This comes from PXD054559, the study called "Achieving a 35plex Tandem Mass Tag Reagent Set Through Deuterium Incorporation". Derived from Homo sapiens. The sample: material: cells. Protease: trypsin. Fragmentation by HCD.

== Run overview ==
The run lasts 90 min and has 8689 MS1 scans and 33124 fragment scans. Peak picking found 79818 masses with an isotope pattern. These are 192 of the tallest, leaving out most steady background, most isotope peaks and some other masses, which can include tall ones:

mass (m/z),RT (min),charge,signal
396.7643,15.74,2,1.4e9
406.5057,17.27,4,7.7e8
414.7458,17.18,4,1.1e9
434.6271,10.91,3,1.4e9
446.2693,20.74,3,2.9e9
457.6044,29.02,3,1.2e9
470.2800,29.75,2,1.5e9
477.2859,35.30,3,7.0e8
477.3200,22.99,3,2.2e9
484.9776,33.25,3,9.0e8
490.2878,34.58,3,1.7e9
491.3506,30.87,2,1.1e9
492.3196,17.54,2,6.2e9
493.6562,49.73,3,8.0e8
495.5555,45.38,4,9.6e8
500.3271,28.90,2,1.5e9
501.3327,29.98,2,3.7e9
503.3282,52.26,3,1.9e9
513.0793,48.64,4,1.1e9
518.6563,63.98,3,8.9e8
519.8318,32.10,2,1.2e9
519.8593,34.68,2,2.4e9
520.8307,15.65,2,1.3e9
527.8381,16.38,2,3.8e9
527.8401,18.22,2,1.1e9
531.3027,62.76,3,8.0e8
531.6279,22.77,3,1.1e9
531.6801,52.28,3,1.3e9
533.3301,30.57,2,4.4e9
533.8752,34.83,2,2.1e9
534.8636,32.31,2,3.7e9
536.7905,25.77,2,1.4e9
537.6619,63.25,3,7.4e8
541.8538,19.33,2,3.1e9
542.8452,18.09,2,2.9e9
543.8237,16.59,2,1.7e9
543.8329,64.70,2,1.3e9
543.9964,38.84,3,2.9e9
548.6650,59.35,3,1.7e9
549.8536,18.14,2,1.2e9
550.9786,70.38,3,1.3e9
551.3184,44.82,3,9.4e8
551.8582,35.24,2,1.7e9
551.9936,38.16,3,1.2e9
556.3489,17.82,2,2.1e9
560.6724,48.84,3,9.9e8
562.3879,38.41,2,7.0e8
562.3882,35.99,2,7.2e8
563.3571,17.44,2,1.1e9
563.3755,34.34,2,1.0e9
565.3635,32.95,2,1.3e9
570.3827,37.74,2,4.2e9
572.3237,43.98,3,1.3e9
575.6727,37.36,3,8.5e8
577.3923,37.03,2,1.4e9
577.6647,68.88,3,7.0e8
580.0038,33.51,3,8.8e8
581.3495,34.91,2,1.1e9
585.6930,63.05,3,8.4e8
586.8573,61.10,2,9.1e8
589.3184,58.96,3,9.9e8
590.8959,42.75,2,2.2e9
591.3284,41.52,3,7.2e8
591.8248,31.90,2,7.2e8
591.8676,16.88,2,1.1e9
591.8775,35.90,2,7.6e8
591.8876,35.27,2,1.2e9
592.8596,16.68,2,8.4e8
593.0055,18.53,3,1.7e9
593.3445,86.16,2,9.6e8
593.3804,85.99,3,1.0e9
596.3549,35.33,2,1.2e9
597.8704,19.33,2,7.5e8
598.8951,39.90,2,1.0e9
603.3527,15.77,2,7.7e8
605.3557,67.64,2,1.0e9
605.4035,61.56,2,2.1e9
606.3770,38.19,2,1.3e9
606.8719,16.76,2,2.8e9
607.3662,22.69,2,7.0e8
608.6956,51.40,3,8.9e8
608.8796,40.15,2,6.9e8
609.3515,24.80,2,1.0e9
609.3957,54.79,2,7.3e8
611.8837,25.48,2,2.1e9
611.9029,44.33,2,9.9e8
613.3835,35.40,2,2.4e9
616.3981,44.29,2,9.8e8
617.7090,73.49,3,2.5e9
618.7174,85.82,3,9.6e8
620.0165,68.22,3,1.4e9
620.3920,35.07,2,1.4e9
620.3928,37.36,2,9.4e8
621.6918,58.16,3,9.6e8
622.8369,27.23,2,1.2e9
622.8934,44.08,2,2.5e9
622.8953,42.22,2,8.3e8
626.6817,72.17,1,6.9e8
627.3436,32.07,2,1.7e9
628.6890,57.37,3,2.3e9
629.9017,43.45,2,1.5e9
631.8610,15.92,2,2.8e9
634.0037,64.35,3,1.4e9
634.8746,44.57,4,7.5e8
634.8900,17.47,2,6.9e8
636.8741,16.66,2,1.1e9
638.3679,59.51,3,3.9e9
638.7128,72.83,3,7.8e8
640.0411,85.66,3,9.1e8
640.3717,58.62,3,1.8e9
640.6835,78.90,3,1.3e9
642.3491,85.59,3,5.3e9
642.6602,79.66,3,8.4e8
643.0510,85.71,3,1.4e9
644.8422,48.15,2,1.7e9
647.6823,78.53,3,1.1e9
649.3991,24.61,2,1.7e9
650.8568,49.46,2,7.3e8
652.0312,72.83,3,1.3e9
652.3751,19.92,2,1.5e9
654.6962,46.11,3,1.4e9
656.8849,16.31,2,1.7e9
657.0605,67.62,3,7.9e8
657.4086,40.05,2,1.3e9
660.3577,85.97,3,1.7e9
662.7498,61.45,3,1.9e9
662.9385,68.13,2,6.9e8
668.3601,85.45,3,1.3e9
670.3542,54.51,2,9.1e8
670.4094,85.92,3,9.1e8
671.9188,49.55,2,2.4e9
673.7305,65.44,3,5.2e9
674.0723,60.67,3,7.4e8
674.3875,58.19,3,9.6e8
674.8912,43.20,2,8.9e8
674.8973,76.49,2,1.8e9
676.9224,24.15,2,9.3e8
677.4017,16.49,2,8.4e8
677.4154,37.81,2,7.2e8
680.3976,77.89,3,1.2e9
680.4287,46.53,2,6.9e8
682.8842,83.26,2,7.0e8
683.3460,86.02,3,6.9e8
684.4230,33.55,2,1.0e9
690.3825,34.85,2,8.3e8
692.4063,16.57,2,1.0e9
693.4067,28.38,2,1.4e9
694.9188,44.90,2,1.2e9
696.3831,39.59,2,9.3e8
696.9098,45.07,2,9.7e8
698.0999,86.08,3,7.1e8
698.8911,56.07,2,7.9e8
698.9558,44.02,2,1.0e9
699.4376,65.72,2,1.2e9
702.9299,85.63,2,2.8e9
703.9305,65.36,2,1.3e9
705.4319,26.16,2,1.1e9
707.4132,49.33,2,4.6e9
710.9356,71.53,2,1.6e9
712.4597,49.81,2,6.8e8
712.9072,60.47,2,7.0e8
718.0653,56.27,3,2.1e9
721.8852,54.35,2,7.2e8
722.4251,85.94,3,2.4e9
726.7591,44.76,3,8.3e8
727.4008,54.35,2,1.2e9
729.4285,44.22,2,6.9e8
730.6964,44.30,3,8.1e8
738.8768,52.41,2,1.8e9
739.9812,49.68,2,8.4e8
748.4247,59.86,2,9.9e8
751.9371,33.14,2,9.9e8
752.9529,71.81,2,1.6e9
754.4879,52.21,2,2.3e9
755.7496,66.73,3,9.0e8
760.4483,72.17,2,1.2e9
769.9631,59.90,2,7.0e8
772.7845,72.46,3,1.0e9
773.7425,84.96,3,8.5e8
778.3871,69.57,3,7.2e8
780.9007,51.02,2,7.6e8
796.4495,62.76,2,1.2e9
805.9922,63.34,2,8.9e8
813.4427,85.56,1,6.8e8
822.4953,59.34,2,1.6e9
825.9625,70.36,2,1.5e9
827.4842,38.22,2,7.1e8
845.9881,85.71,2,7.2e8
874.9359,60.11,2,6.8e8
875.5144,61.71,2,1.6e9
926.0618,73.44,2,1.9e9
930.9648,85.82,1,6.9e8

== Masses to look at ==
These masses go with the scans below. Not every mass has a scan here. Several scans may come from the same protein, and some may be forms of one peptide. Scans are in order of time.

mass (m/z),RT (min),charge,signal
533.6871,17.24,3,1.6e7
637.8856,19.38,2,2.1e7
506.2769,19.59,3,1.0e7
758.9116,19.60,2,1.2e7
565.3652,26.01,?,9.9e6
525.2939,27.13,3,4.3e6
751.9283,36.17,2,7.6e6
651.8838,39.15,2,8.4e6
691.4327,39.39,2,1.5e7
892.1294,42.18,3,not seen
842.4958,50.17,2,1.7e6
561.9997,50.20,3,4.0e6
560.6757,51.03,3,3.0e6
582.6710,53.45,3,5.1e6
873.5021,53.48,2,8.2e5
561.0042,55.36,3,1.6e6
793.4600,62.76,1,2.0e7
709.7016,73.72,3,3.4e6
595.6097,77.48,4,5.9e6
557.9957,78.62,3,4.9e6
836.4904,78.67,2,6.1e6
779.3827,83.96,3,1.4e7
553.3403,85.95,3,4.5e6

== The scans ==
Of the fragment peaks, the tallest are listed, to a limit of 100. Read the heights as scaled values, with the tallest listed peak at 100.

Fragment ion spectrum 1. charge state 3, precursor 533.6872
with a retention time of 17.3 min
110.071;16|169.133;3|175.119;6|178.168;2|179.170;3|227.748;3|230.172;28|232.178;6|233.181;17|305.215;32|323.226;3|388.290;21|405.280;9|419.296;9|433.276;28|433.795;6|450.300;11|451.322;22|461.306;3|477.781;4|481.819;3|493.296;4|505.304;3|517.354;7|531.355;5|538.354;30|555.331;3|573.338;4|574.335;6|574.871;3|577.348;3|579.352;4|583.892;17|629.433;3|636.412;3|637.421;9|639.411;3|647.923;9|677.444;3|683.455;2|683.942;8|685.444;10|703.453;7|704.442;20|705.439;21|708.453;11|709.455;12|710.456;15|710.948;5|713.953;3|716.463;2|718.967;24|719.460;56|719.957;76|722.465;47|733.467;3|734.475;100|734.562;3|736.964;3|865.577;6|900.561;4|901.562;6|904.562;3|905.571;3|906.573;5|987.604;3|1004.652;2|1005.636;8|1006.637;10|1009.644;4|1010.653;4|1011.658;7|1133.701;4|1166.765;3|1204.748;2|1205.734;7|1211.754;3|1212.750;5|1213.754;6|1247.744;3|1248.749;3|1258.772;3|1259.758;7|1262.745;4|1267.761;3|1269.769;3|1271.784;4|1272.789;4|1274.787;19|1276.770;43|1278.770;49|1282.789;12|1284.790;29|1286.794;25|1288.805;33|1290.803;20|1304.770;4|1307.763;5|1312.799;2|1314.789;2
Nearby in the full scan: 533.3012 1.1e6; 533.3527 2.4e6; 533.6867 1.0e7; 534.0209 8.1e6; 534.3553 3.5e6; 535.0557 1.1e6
Ranked matches:
#1 (tmtpro)-GAK(tmtpro)PSVK(tmtpro) (prob. 0.85)
Source protein: Adenomatous polyposis coli protein (APC, P25054)
Peaks accounted for: y4+ (734.475); intact tag (305.215); b2+ (433.276); y1+ (451.322); y5++ (583.892); a2+ (405.280); y3+ (637.421); b3+ (865.577); b6++ (574.871); b4++ (481.819); y5+ (1166.765); y4-H2O+ (716.463)

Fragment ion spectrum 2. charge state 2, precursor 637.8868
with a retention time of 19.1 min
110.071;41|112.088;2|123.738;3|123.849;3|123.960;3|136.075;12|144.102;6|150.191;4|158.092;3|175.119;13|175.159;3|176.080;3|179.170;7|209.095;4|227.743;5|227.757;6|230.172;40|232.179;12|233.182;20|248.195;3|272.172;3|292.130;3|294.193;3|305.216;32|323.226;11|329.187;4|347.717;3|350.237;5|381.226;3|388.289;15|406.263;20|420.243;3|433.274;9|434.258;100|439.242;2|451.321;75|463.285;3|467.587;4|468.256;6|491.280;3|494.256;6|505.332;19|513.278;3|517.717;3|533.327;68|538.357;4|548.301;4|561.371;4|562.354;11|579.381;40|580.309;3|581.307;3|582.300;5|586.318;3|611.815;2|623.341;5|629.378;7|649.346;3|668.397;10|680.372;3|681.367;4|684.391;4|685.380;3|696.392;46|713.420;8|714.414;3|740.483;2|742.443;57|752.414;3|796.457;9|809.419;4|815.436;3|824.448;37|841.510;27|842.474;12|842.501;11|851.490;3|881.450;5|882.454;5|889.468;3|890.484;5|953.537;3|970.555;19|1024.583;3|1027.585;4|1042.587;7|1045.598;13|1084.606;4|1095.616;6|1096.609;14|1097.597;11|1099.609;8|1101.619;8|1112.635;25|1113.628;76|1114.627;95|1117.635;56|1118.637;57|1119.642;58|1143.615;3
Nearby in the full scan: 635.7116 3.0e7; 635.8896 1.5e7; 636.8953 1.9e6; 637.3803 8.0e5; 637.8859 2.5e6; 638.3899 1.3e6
Ranked matches: unidentified

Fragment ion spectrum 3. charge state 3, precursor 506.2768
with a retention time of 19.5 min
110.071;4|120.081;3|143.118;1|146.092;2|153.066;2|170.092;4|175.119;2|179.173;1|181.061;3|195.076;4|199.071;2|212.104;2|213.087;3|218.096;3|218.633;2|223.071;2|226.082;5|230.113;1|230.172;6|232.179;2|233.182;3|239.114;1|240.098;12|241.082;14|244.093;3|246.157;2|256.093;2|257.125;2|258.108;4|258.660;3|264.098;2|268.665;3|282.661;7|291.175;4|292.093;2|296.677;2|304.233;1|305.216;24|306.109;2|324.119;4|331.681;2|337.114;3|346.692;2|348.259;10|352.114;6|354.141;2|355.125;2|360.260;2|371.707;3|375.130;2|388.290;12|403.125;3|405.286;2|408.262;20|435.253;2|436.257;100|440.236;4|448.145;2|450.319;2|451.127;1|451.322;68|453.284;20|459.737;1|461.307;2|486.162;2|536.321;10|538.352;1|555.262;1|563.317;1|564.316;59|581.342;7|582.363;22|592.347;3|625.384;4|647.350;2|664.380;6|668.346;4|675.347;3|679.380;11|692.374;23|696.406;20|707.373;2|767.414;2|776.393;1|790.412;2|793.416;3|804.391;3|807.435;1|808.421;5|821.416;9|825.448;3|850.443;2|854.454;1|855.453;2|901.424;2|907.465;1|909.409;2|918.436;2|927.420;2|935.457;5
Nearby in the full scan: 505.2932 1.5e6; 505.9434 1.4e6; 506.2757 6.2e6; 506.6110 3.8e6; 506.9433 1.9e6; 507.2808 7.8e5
Ranked matches:
#1 (tmtpro)-MQQENMK(tmtpro) (prob. 0.99)
Source protein: rRNA 2'-O-methyltransferase fibrillarin (FBL, P22087)
Peaks accounted for: b1+ (436.257); y1+ (451.322); b2+ (564.316); intact tag (305.216); b3+ (692.374); y2+ (582.363); a1+ (408.262); y3+ (696.406); internal QE-H2O (240.098); y3-NH3+ (679.380); a2+ (536.321); b4+ (821.416); a3+ (664.380); internal EN-H2O (226.082); b5+ (935.457); y4-NH3+ (808.421); internal QE (258.108); b3-NH3+ (675.347); y4+ (825.448); b4-NH3+ (804.391); internal EN (244.093); b5-NH3+ (918.436); internal QQ (257.125); y4-H2O+ (807.435); a5+ (907.465); internal QE-CO (230.113)

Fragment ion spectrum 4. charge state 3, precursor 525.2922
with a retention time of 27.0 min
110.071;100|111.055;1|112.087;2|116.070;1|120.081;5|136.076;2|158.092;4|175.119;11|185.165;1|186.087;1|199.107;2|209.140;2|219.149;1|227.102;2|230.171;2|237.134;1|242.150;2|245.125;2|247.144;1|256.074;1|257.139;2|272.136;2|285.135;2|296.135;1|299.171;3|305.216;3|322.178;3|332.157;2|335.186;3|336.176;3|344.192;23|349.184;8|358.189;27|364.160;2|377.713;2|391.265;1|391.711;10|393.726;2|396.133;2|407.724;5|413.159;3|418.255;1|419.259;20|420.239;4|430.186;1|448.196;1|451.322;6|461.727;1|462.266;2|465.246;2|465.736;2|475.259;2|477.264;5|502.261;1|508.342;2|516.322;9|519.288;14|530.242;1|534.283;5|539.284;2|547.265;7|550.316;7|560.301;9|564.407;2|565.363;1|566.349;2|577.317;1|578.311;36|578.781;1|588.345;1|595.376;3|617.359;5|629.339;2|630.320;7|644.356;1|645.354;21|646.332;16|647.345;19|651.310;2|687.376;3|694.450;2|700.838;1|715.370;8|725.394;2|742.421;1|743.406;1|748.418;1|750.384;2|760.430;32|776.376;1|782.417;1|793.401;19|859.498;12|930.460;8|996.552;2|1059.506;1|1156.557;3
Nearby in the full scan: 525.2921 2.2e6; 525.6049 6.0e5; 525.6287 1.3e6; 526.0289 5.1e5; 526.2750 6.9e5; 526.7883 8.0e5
Ranked matches:
#1 (tmtpro)-DGTHVLQGLSSR (prob. 0.99)
Source protein: Ubiquitin thioesterase OTU1 (YOD1, Q5VVQ6)
Peaks accounted for: Imm-H (110.071); b3+ (578.311); y7+ (760.430); b4++ (358.189); y6+ (647.345); y5+ (519.288); y8+ (859.498); y1+ (175.119); b3-H2O+ (560.301); y3+ (349.184); b4+ (715.370); a3+ (550.316); y6-NH3+ (630.320); b5++ (407.724); b2+ (477.264); b1+ (420.239); y1-NH3+ (158.092); intact tag (305.216); internal LQG (299.171); a4+ (687.376); y3-NH3+ (332.157); Imm-R-NH3 (112.087); y2-NH3+ (245.125); y6-H2O+ (629.339); internal HV-CO (209.140); y9+ (996.552); y4+ (462.266); internal LQ (242.150); internal HV (237.134); internal GTH (296.135); internal QG (186.087); y7-NH3+ (743.406); y5-NH3+ (502.261); y7-H2O+ (742.421)

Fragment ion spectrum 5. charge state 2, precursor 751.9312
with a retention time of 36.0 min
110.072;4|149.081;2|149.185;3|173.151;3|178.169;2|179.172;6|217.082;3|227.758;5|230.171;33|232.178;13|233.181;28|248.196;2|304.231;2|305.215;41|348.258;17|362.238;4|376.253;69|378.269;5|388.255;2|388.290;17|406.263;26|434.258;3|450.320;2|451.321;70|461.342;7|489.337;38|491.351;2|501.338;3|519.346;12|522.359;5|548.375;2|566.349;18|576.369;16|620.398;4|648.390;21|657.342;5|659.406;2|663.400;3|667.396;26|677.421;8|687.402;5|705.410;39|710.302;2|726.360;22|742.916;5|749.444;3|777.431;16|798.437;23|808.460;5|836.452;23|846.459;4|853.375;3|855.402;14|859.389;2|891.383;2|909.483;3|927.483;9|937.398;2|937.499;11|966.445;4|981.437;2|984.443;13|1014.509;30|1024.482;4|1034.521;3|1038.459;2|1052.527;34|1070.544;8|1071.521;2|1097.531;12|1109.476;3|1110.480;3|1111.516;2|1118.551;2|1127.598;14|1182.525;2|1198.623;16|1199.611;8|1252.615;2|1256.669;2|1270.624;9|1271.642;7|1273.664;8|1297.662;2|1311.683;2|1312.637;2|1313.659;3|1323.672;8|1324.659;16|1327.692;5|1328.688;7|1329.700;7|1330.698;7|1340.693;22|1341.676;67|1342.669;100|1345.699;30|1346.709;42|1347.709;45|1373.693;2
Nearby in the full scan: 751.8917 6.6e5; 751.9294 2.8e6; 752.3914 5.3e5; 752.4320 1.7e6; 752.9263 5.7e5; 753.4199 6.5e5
Ranked matches:
#1 (tmtpro)-AISEMTDK(tmtpro) (prob. 0.90)
Source protein: ADP-ribosylation factor 4 (ARF4, P18085)
Peaks accounted for: y1+ (451.321); b1+ (376.253); intact tag (305.215); b4+ (705.410); b2+ (489.337); b7+ (1052.527); y6+ (1014.509); y3+ (667.396); b5+ (836.452); y4+ (798.437); y2+ (566.349); a1+ (348.258); b3+ (576.369); y7+ (1127.598); b6+ (937.499); y5+ (927.483); a4+ (677.421); a2+ (461.342); b4-H2O+ (687.402); prec-H2O++ (742.916); a5+ (808.460); b7-H2O+ (1034.521); a3+ (548.375)

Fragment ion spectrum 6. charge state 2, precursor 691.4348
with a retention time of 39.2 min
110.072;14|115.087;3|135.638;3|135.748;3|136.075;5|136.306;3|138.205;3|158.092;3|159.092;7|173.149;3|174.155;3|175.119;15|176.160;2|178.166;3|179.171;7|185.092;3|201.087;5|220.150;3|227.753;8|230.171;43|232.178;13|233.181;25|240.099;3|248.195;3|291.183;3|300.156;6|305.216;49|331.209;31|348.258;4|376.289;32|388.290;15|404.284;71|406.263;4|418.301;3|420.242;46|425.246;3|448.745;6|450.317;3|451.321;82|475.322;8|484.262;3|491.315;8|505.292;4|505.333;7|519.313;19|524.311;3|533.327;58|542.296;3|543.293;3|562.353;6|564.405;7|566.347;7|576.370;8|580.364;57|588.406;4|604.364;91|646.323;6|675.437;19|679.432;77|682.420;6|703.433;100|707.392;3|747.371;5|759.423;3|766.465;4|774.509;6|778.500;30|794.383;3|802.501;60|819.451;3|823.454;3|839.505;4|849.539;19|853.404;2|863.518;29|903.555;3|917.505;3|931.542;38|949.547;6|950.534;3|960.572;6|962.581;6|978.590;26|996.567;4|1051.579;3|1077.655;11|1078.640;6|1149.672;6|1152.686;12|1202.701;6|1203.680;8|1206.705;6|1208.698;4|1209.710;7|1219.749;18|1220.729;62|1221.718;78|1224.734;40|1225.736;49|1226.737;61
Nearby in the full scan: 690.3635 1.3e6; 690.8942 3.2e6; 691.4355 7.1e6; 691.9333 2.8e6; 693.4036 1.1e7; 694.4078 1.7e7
Ranked matches:
#1 (tmtpro)-VEAVVEK(tmtpro) (prob. 0.99)
Source protein: Bifunctional polynucleotide phosphatase/kinase (PNKP, Q96T60)
Peaks accounted for: b4+ (703.433); b3+ (604.364); y1+ (451.321); y3+ (679.432); b1+ (404.284); b5+ (802.501); b2+ (533.327); y2+ (580.364); intact tag (305.216); b6+ (931.542); a1+ (376.289); y4+ (778.500); y6+ (978.590); a4+ (675.437); y5+ (849.539); a3+ (576.370); a2+ (505.333); y2-H2O+ (562.353); y6-H2O+ (960.572); a5+ (774.509); internal EAV (300.156); internal EA (201.087); a6+ (903.555)

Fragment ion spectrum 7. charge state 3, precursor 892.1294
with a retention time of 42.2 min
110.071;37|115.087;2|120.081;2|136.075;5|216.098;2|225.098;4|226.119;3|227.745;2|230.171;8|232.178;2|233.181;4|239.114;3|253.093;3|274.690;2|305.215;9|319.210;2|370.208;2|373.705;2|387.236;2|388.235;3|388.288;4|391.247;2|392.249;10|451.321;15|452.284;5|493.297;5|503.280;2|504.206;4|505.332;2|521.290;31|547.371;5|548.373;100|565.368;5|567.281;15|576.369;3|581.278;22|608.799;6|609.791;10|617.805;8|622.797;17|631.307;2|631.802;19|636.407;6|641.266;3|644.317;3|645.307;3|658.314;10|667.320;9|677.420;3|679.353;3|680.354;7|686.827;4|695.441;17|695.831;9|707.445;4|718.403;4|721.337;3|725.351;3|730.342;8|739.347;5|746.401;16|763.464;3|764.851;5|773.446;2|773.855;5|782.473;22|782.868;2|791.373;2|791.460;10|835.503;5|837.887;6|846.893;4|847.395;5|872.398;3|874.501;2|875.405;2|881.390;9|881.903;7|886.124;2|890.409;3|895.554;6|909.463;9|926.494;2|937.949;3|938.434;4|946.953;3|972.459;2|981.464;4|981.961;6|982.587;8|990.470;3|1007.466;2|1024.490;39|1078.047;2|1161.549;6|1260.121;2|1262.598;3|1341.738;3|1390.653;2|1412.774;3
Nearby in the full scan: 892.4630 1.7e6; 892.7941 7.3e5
Ranked matches:
#1 (tmtpro)-SEPQYDHTAGSSQSLSFPK(tmtpro) (prob. 0.99)
Source protein: BLOC-2 complex member HPS5 (HPS5, Q9UPZ3)
Peaks accounted for: y2+ (548.373); b6+ (1024.490); Imm-H (110.071); b2+ (521.290); b7++ (581.278); y4+ (782.473); b8++ (631.802); y3+ (695.441); b8-H2O++ (622.797); b4+ (746.401); y1+ (451.321); b1+ (392.249); b9-H2O++ (658.314); b10++ (695.831); intact tag (305.215); b9++ (667.320); b5+ (909.463); b11-H2O++ (730.342); y6+ (982.587); b14-NH3++ (881.903); b13-H2O++ (837.887); b7+ (1161.549); b16-NH3++ (981.961); y5+ (895.554); b12-H2O++ (773.855); b13++ M+1 (847.395); Imm-Y (136.075); b11++ (739.347); a2+ (493.297); internal PQYD (504.206); b16-H2O++ (981.464); b13++ (846.893); a4+ (718.403); b15-NH3++ (938.434); internal DH-CO (225.098); b10-H2O++ (686.827); internal PQ (226.119); internal HT (239.114); b14++ (890.409); b15-H2O++ (937.949); y11+ (1412.774); y10+ (1341.738); internal DH (253.093); b8+ (1262.598); internal PQYDH (641.266); b16++ (990.470); b15++ (946.953); Imm-F (120.081); y2++ (274.690); b2-H2O+ (503.280); internal SQ (216.098); b12++ (782.868); prec-H2O+++ (886.124); b10+ (1390.653); b6-NH3+ (1007.466)

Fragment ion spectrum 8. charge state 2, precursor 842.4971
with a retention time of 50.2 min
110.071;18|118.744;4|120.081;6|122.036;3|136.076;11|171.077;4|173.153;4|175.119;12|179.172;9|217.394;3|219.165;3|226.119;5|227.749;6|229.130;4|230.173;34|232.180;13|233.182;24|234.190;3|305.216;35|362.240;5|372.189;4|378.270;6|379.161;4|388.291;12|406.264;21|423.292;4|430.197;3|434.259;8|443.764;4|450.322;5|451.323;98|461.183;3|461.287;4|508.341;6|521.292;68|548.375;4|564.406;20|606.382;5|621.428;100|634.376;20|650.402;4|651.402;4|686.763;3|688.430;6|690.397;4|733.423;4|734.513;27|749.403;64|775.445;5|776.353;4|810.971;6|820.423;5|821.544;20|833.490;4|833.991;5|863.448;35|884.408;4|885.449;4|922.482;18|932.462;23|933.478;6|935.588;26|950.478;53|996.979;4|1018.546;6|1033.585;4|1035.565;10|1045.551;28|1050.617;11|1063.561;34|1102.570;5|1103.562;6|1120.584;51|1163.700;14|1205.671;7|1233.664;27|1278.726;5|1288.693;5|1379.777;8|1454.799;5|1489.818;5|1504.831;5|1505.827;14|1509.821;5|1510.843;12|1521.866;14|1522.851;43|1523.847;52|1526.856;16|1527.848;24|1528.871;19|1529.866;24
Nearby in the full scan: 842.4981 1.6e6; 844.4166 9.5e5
Ranked matches:
#1 (tmtpro)-TDLDNSIGIK(tmtpro) (prob. 0.99)
Source protein: ESF1 homolog (ESF1, Q9H501)
Peaks accounted for: y3+ (621.428); y1+ (451.323); b2+ (521.292); b4+ (749.403); b6+ (950.478); b8+ (1120.584); intact tag (305.216); b5+ (863.448); b7+ (1063.561); b7-H2O+ (1045.551); y4+ (734.513); b9+ (1233.664); y6+ (935.588); b6-H2O+ (932.462); b1+ (406.264); y5+ (821.544); y2+ (564.406); b3+ (634.376); a6+ (922.482); y8+ (1163.700); y7+ (1050.617); a7+ (1035.565); a9+ (1205.671); b8-NH3+ (1103.562); a1+ (378.270); a3+ (606.382); prec-H2O++ M+1 (833.991); y9+ (1278.726); b8-H2O+ (1102.570); y7-NH3+ (1033.585); internal NSIG (372.189); prec-H2O++ (833.490); internal LDNS (430.197)

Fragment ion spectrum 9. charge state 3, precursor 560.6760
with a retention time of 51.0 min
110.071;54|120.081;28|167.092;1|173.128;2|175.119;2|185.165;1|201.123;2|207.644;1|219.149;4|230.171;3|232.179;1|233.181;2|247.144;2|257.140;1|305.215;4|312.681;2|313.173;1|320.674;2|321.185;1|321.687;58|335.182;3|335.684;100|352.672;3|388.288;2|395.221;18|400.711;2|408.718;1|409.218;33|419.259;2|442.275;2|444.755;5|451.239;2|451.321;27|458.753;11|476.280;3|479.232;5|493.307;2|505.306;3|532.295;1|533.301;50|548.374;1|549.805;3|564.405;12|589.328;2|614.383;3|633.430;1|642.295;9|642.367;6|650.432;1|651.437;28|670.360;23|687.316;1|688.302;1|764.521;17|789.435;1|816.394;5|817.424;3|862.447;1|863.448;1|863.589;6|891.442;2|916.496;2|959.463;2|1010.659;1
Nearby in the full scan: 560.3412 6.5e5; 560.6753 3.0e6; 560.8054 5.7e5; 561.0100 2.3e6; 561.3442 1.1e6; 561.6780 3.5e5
Ranked matches:
#1 (tmtpro)-NGGHFVISIK(tmtpro) (prob. 0.99)
Source protein: rRNA 2'-O-methyltransferase fibrillarin (FBL, P22087)
Peaks accounted for: b4++ (335.684); Imm-H (110.071); b3+ (533.301); b5++ (409.218); y3+ (651.437); Imm-F (120.081); y1+ (451.321); b4+ (670.360); y4+ (764.521); y2+ (564.405); b6++ (458.753); a4+ (642.367); y5+ (863.589); intact tag (305.215); internal FV-CO (219.149); b2+ (476.280); b5+ (817.424); a3+ (505.306); b8-H2O++ (549.805); internal FV (247.144); internal IS-CO (173.128); b1+ (419.259); b6+ (916.496); internal IS (201.123); a5+ (789.435); y6+ (1010.659); y3-H2O+ (633.430)

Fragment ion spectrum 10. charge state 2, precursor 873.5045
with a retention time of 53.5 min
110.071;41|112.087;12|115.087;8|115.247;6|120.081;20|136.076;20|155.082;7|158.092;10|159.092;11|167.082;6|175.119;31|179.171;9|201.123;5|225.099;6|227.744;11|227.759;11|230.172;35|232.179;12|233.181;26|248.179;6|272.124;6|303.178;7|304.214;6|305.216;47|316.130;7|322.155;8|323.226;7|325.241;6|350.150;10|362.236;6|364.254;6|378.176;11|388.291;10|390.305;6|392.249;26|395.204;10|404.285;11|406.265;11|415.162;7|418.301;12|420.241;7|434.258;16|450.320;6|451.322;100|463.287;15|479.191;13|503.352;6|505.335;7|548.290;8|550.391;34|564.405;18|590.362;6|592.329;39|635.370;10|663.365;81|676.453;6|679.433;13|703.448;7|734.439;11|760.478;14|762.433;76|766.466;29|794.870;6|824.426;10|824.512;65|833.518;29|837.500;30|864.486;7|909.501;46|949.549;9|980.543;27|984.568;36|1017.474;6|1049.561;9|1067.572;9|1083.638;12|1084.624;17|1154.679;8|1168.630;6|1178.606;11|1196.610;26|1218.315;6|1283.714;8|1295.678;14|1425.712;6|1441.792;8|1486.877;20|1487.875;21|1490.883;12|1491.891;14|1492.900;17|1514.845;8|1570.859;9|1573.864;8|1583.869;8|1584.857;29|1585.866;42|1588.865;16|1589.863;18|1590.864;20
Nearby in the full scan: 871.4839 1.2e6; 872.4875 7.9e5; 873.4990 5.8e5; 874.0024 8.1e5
Ranked matches:
#1 (tmtpro)-SAEAVFASEVK(tmtpro) (prob. 0.99)
Source protein: rRNA 2'-O-methyltransferase fibrillarin (FBL, P22087)
Peaks accounted for: y1+ (451.322); b4+ (663.365); b5+ (762.433); intact tag (305.216); b6+ (909.501); b3+ (592.329); y6+ (984.568); y2+ (550.391); y5+ (837.500); y4+ (766.466); b7+ (980.543); b1+ (392.249); b9+ (1196.610); Imm-F (120.081); b2+ (463.287); b10+ (1295.678); y3+ (679.433); y7+ (1083.638); b9-H2O+ (1178.606); a5+ (734.439); a4+ (635.370); b8+ (1067.572); b8-H2O+ (1049.561); y8+ (1154.679); y9+ (1283.714); a1+ (364.254); internal AEA (272.124)

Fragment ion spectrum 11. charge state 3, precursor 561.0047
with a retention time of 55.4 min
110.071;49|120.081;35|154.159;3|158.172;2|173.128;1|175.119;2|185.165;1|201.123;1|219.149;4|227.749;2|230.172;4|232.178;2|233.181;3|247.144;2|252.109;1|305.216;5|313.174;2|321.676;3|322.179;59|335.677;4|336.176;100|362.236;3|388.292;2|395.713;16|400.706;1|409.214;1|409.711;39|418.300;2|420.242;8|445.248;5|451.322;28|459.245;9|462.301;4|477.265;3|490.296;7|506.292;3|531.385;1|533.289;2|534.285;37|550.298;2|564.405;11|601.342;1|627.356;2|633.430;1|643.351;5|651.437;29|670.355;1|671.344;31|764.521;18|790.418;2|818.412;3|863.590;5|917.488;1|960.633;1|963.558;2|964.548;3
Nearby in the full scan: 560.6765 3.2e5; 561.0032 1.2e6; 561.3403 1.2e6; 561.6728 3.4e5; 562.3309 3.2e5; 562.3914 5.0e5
Relative to scan 9, this peptide measures about 0.99 Da heavier. Recurring here: scan 9's y1+, y2+, y3+, y4+ and y5+. Moved by the same mass, divided by the ion's charge: scan 9's b1+ to 420.242, b2+ to 477.265, b3+ to 534.285, b4+ to 671.344, b4++ to 336.176.
Ranked matches:
#1 (tmtpro)-N(deam)GGHFVISIK(tmtpro) (prob. 0.99)
Source protein: rRNA 2'-O-methyltransferase fibrillarin (FBL, P22087)
Peaks accounted for: b4++ (336.176); Imm-H (110.071); b5++ (409.711); b3+ (534.285); Imm-F (120.081); b4+ (671.344); y3+ (651.437); y1+ (451.322); y4+ (764.521); y2+ (564.405); b6++ (459.245); b1+ (420.242); intact tag (305.216); a4+ (643.351); y5+ (863.590); internal FV-CO (219.149); b5+ (818.412); a3+ (506.292); b2+ (477.265); b8-H2O++ (550.298); internal FV (247.144); a5+ (790.418); b5-H2O++ (400.706); internal GGH (252.109); b6+ (917.488); internal IS (201.123); internal IS-CO (173.128); y3-H2O+ (633.430)

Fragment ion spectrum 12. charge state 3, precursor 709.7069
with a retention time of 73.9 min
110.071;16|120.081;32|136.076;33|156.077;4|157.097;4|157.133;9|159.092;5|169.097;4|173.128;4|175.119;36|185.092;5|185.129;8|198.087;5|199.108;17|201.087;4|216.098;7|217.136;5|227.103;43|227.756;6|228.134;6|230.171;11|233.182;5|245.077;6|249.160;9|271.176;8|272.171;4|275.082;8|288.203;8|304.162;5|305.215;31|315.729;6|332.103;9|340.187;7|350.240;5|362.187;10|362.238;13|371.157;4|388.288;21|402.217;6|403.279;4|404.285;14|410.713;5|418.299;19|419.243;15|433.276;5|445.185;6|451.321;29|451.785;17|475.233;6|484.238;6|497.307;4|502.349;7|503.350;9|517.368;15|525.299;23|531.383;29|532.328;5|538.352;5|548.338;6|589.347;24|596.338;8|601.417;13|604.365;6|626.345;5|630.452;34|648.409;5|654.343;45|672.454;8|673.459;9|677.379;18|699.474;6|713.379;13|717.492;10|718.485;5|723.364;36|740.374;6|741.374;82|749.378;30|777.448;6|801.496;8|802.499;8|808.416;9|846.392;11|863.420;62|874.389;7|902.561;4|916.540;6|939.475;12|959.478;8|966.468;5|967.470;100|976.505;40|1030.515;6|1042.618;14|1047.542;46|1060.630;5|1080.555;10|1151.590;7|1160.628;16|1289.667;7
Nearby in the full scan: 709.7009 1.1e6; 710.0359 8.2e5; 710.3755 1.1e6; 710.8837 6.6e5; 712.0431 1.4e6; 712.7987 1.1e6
Ranked matches:
#1 (tmtpro)-GYESPEIALNC(cam)GIMLR (prob. 0.90)
Source protein: Calcium-binding protein 39 (CAB39, Q9Y376)
Peaks accounted for: b6+ (967.470); b4+ (741.374); y7+ (863.420); y9+ (1047.542); b3+ (654.343); internal PE (227.103); y8+ (976.505); b4-H2O+ (723.364); y1+ (175.119); Imm-Y (136.076); intact tag (305.215); y6+ (749.378); y5+ (589.347); b2+ (525.299); internal PE-CO (199.108); y10+ (1160.628); y3+ (419.243); a4+ (713.379); b1+ (362.238); a6+ (939.475); y7-NH3+ (846.392); b7+ (1080.555); internal IA-CO (157.133); internal NC(cam)G (332.103); internal NC(cam) (275.082); internal IA (185.129); y2-NH3+ (271.176); y2+ (288.203); y8-NH3+ (959.478); y11+ (1289.667); b8+ (1151.590); internal PEI (340.187); internal LNC(cam)G (445.185); y9-NH3+ (1030.515); internal LN (228.134); y3-NH3+ (402.217); internal SP (185.092); a3+ (626.345); y4+ (532.328); a2+ (497.307); internal SP-CO (157.097)

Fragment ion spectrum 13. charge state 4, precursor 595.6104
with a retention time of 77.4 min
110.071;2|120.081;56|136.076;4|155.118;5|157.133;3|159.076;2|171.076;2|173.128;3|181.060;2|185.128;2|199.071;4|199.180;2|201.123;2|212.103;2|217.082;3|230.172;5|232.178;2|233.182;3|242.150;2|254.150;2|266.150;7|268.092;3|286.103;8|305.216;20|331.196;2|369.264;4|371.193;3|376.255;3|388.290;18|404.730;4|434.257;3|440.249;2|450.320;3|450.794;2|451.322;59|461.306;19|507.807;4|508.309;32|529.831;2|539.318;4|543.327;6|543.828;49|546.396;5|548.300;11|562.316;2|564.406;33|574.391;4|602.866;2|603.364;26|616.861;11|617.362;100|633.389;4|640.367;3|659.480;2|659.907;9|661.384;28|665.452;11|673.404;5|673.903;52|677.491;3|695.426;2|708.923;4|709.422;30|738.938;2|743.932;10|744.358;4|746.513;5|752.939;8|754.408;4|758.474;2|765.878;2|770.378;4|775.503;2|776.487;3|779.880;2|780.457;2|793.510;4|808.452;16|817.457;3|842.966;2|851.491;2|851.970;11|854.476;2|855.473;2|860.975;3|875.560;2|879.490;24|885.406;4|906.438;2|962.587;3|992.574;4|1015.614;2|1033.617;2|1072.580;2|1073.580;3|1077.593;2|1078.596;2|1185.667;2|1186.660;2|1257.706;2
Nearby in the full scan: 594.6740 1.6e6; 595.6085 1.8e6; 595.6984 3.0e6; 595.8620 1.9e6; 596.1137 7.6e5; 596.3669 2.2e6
Ranked matches:
#1 (tmtpro)-K(tmtpro)YDAFLASES(-h2o)LIK(tmtpro) (prob. 0.70)
#2 (tmtpro)-K(tmtpro)YDAFLAS(-h2o)ESLIK(tmtpro) (prob. 0.10)
#3 (tmtpro)-K(tmtpro)YDAFLASE(-h2o)SLIK(tmtpro) (prob. 0.10)
Positional isomers that this scan does not fully resolve.
Source protein: Large ribosomal subunit protein uL1 (RPL10A, P62906)
Fragments explained for the leading candidate: b5++ (617.362); y1+ (451.322); Imm-F (120.081); b6++ (673.903); b4++ (543.828); y2+ (564.406); b3++ (508.309); b7++ (709.422); intact tag (305.216); b9-H2O++ (808.452); b10++ (851.970); b8-H2O++ (743.932); b8++ (752.939); internal SES(-h2o) (286.103); y2-H2O+ (546.396); y4+ (746.513); internal ES(-h2o) (199.071); Imm-Y (136.076); b1++ (369.264); internal SE (217.082); b9++ (817.457); internal SES(-h2o)-H2O (268.092); y6+ (962.587); internal LA-CO (157.133); y3+ (677.491); b10-H2O++ (842.966); internal AS (159.076); y3-H2O+ (659.480); b2++ (450.794); y5+ (875.560); internal ES(-h2o)-H2O (181.060); y7+ (1033.617); internal ES(-h2o)-CO (171.076); b3+ (1015.614); internal LA (185.128)

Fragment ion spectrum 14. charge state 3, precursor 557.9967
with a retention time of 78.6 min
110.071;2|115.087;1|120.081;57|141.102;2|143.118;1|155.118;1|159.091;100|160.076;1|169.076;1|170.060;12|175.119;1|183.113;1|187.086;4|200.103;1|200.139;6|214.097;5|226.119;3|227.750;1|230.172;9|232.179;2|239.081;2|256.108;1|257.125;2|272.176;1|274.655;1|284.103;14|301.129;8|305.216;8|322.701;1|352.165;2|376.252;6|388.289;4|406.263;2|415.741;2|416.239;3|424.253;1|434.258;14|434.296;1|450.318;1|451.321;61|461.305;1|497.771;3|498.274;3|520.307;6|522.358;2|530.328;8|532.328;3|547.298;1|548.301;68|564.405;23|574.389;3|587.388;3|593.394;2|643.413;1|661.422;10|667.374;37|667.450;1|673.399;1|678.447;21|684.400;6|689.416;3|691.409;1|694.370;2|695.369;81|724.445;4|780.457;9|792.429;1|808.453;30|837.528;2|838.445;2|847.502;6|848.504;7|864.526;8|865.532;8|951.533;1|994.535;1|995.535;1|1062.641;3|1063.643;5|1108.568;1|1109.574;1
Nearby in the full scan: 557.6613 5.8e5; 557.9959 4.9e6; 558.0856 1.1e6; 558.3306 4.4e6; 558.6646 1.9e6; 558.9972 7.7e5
Ranked matches:
#1 (tmtpro)-ENFIWNLK(tmtpro) (prob. 0.99)
Source protein: Hydroxylysine kinase (HYKK, A2RU49)
Peaks accounted for: Imm-W (159.091); b3+ (695.369); b2+ (548.301); y1+ (451.321); Imm-F (120.081); a3+ (667.374); b4+ (808.453); y2+ (564.405); y3+ (678.447); b1+ (434.258); y3-NH3+ (661.422); a4+ (780.457); intact tag (305.216); y4+ M+1 (865.532); y4+ (864.526); internal WN (301.129); y4-NH3+ (847.502); a2+ (520.307); a1+ (406.263); b5+ M+1 (995.535); b6+ M+1 (1109.574); b5+ (994.535); y4-NH3++ (424.253); b6+ (1108.568); y1-NH3+ (434.296)

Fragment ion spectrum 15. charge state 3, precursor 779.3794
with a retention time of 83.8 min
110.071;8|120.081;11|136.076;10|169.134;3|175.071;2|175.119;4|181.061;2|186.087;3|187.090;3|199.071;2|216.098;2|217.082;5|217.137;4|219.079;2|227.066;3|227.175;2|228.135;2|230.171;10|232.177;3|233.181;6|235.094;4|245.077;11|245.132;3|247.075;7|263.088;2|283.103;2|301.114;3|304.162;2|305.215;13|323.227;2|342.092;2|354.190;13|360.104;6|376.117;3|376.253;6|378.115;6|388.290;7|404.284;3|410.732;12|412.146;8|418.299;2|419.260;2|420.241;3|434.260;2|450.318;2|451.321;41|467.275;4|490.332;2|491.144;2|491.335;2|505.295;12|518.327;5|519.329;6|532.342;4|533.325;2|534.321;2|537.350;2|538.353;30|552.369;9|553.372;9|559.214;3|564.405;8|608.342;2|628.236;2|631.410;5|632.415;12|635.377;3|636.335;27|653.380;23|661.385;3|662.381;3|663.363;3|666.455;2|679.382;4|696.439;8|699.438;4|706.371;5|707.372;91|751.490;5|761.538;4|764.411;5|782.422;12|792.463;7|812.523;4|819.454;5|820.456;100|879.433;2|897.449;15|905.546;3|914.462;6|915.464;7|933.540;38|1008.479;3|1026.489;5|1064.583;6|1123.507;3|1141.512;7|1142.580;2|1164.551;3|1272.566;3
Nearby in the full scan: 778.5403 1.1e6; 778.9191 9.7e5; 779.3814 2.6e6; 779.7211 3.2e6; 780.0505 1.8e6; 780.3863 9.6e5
Ranked matches:
#1 (tmtpro)-AEMALLMMDEDEDSK(tmtpro) (prob. 0.99)
Source protein: ESF1 homolog (ESF1, Q9H501)
Peaks accounted for: b5+ (820.456); b4+ (707.372); y1+ (451.321); b6+ (933.540); y2+ (538.353); b3+ (636.335); y3+ (653.380); y5+ (897.449); intact tag (305.215); y4+ (782.422); b2+ (505.295); internal DE (245.077); y7+ (1141.512); a5+ (792.463); internal MD (247.075); b7+ (1064.583); internal DED (360.104); b1+ (376.253); internal MMD (378.115); y4-H2O+ (764.411); internal DE-CO (217.082); y6+ (1026.489); a4+ (679.382); internal MM-CO (235.094); internal LM-CO (217.137); y8+ (1272.566); internal DE-H2O (227.066); y7-H2O+ (1123.507); internal LM (245.132); a6+ (905.546); internal MDE (376.117); y6-H2O+ (1008.479); a3+ (608.342); internal MDED (491.144); internal DED-H2O (342.092); internal MM (263.088); internal MD-CO (219.079); y5-H2O+ (879.433); internal LL (227.175)

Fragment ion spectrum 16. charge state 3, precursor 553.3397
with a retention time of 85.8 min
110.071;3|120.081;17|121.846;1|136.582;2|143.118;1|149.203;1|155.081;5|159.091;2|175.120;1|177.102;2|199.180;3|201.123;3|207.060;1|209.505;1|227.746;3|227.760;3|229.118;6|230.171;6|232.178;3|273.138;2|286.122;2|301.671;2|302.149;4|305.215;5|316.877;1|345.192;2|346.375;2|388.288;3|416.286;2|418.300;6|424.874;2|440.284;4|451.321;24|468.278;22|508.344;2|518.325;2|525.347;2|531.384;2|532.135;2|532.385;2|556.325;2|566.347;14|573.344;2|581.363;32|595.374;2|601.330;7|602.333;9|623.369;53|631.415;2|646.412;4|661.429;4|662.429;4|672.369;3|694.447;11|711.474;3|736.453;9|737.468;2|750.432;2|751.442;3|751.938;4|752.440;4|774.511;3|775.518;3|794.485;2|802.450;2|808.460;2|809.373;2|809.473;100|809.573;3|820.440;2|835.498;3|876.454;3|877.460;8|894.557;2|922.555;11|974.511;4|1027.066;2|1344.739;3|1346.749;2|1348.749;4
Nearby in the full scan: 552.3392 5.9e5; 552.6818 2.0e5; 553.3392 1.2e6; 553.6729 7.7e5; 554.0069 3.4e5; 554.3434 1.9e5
Ranked matches:
#1 (tmtpro)-YILDIIGDK(tmtpro) (prob. 0.99)
Source protein: Probable JmjC domain-containing histone demethylation protein 2C (JMJD1C, Q15652)
Peaks accounted for: b4+ (809.473); y3+ (623.369); b2+ (581.363); y1+ (451.321); b1+ (468.278); y2+ (566.347); b5+ (922.555); b3+ (694.447); y4+ (736.453); internal LD (229.118); intact tag (305.215); a1+ (440.284); internal LD-CO (201.123); a5+ (894.557)

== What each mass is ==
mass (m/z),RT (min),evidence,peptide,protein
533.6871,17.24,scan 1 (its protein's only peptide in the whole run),(tmtpro)-GAK(tmtpro)PSVK(tmtpro),APC (rests on one peptide)
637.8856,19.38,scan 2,unlabelled,-
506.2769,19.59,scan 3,(tmtpro)-MQQENMK(tmtpro),FBL
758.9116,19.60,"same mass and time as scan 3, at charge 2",(tmtpro)-MQQENMK(tmtpro),FBL
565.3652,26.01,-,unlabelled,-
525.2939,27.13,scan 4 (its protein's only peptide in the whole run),(tmtpro)-DGTHVLQGLSSR,YOD1 (rests on one peptide)
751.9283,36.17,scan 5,(tmtpro)-AISEMTDK(tmtpro),ARF4
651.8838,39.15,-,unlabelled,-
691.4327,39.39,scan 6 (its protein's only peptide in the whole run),(tmtpro)-VEAVVEK(tmtpro),PNKP (rests on one peptide)
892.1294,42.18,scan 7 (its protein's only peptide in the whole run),(tmtpro)-SEPQYDHTAGSSQSLSFPK(tmtpro),HPS5 (rests on one peptide)
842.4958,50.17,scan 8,(tmtpro)-TDLDNSIGIK(tmtpro),ESF1
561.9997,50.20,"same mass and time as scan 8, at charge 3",(tmtpro)-TDLDNSIGIK(tmtpro),ESF1
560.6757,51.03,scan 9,(tmtpro)-NGGHFVISIK(tmtpro),FBL
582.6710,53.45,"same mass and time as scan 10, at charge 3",(tmtpro)-SAEAVFASEVK(tmtpro),FBL
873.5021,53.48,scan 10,(tmtpro)-SAEAVFASEVK(tmtpro),FBL
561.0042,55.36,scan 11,(tmtpro)-N(deam)GGHFVISIK(tmtpro),FBL
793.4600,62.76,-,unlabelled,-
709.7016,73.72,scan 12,(tmtpro)-GYESPEIALNC(cam)GIMLR,CAB39
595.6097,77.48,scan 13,(tmtpro)-K(tmtpro)YDAFLASES(-h2o)LIK(tmtpro) (site uncertain),RPL10A
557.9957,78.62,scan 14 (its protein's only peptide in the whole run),(tmtpro)-ENFIWNLK(tmtpro),HYKK (rests on one peptide)
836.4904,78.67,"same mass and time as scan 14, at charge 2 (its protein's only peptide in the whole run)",(tmtpro)-ENFIWNLK(tmtpro),HYKK (rests on one peptide)
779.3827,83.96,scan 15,(tmtpro)-AEMALLMMDEDEDSK(tmtpro),ESF1
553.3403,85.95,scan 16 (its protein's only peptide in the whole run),(tmtpro)-YILDIIGDK(tmtpro),JMJD1C (rests on one peptide)

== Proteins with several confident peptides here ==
- Scans 3, 9, 10 and 11: 3 peptides of rRNA 2'-O-methyltransferase fibrillarin (FBL, P22087). These scans cover residues 256-265, 274-284 and 286-292 of its 321 residues.
- Scans 8 and 15: 2 peptides of ESF1 homolog (ESF1, Q9H501). These scans cover residues 129-138 and 706-720 of its 851 residues.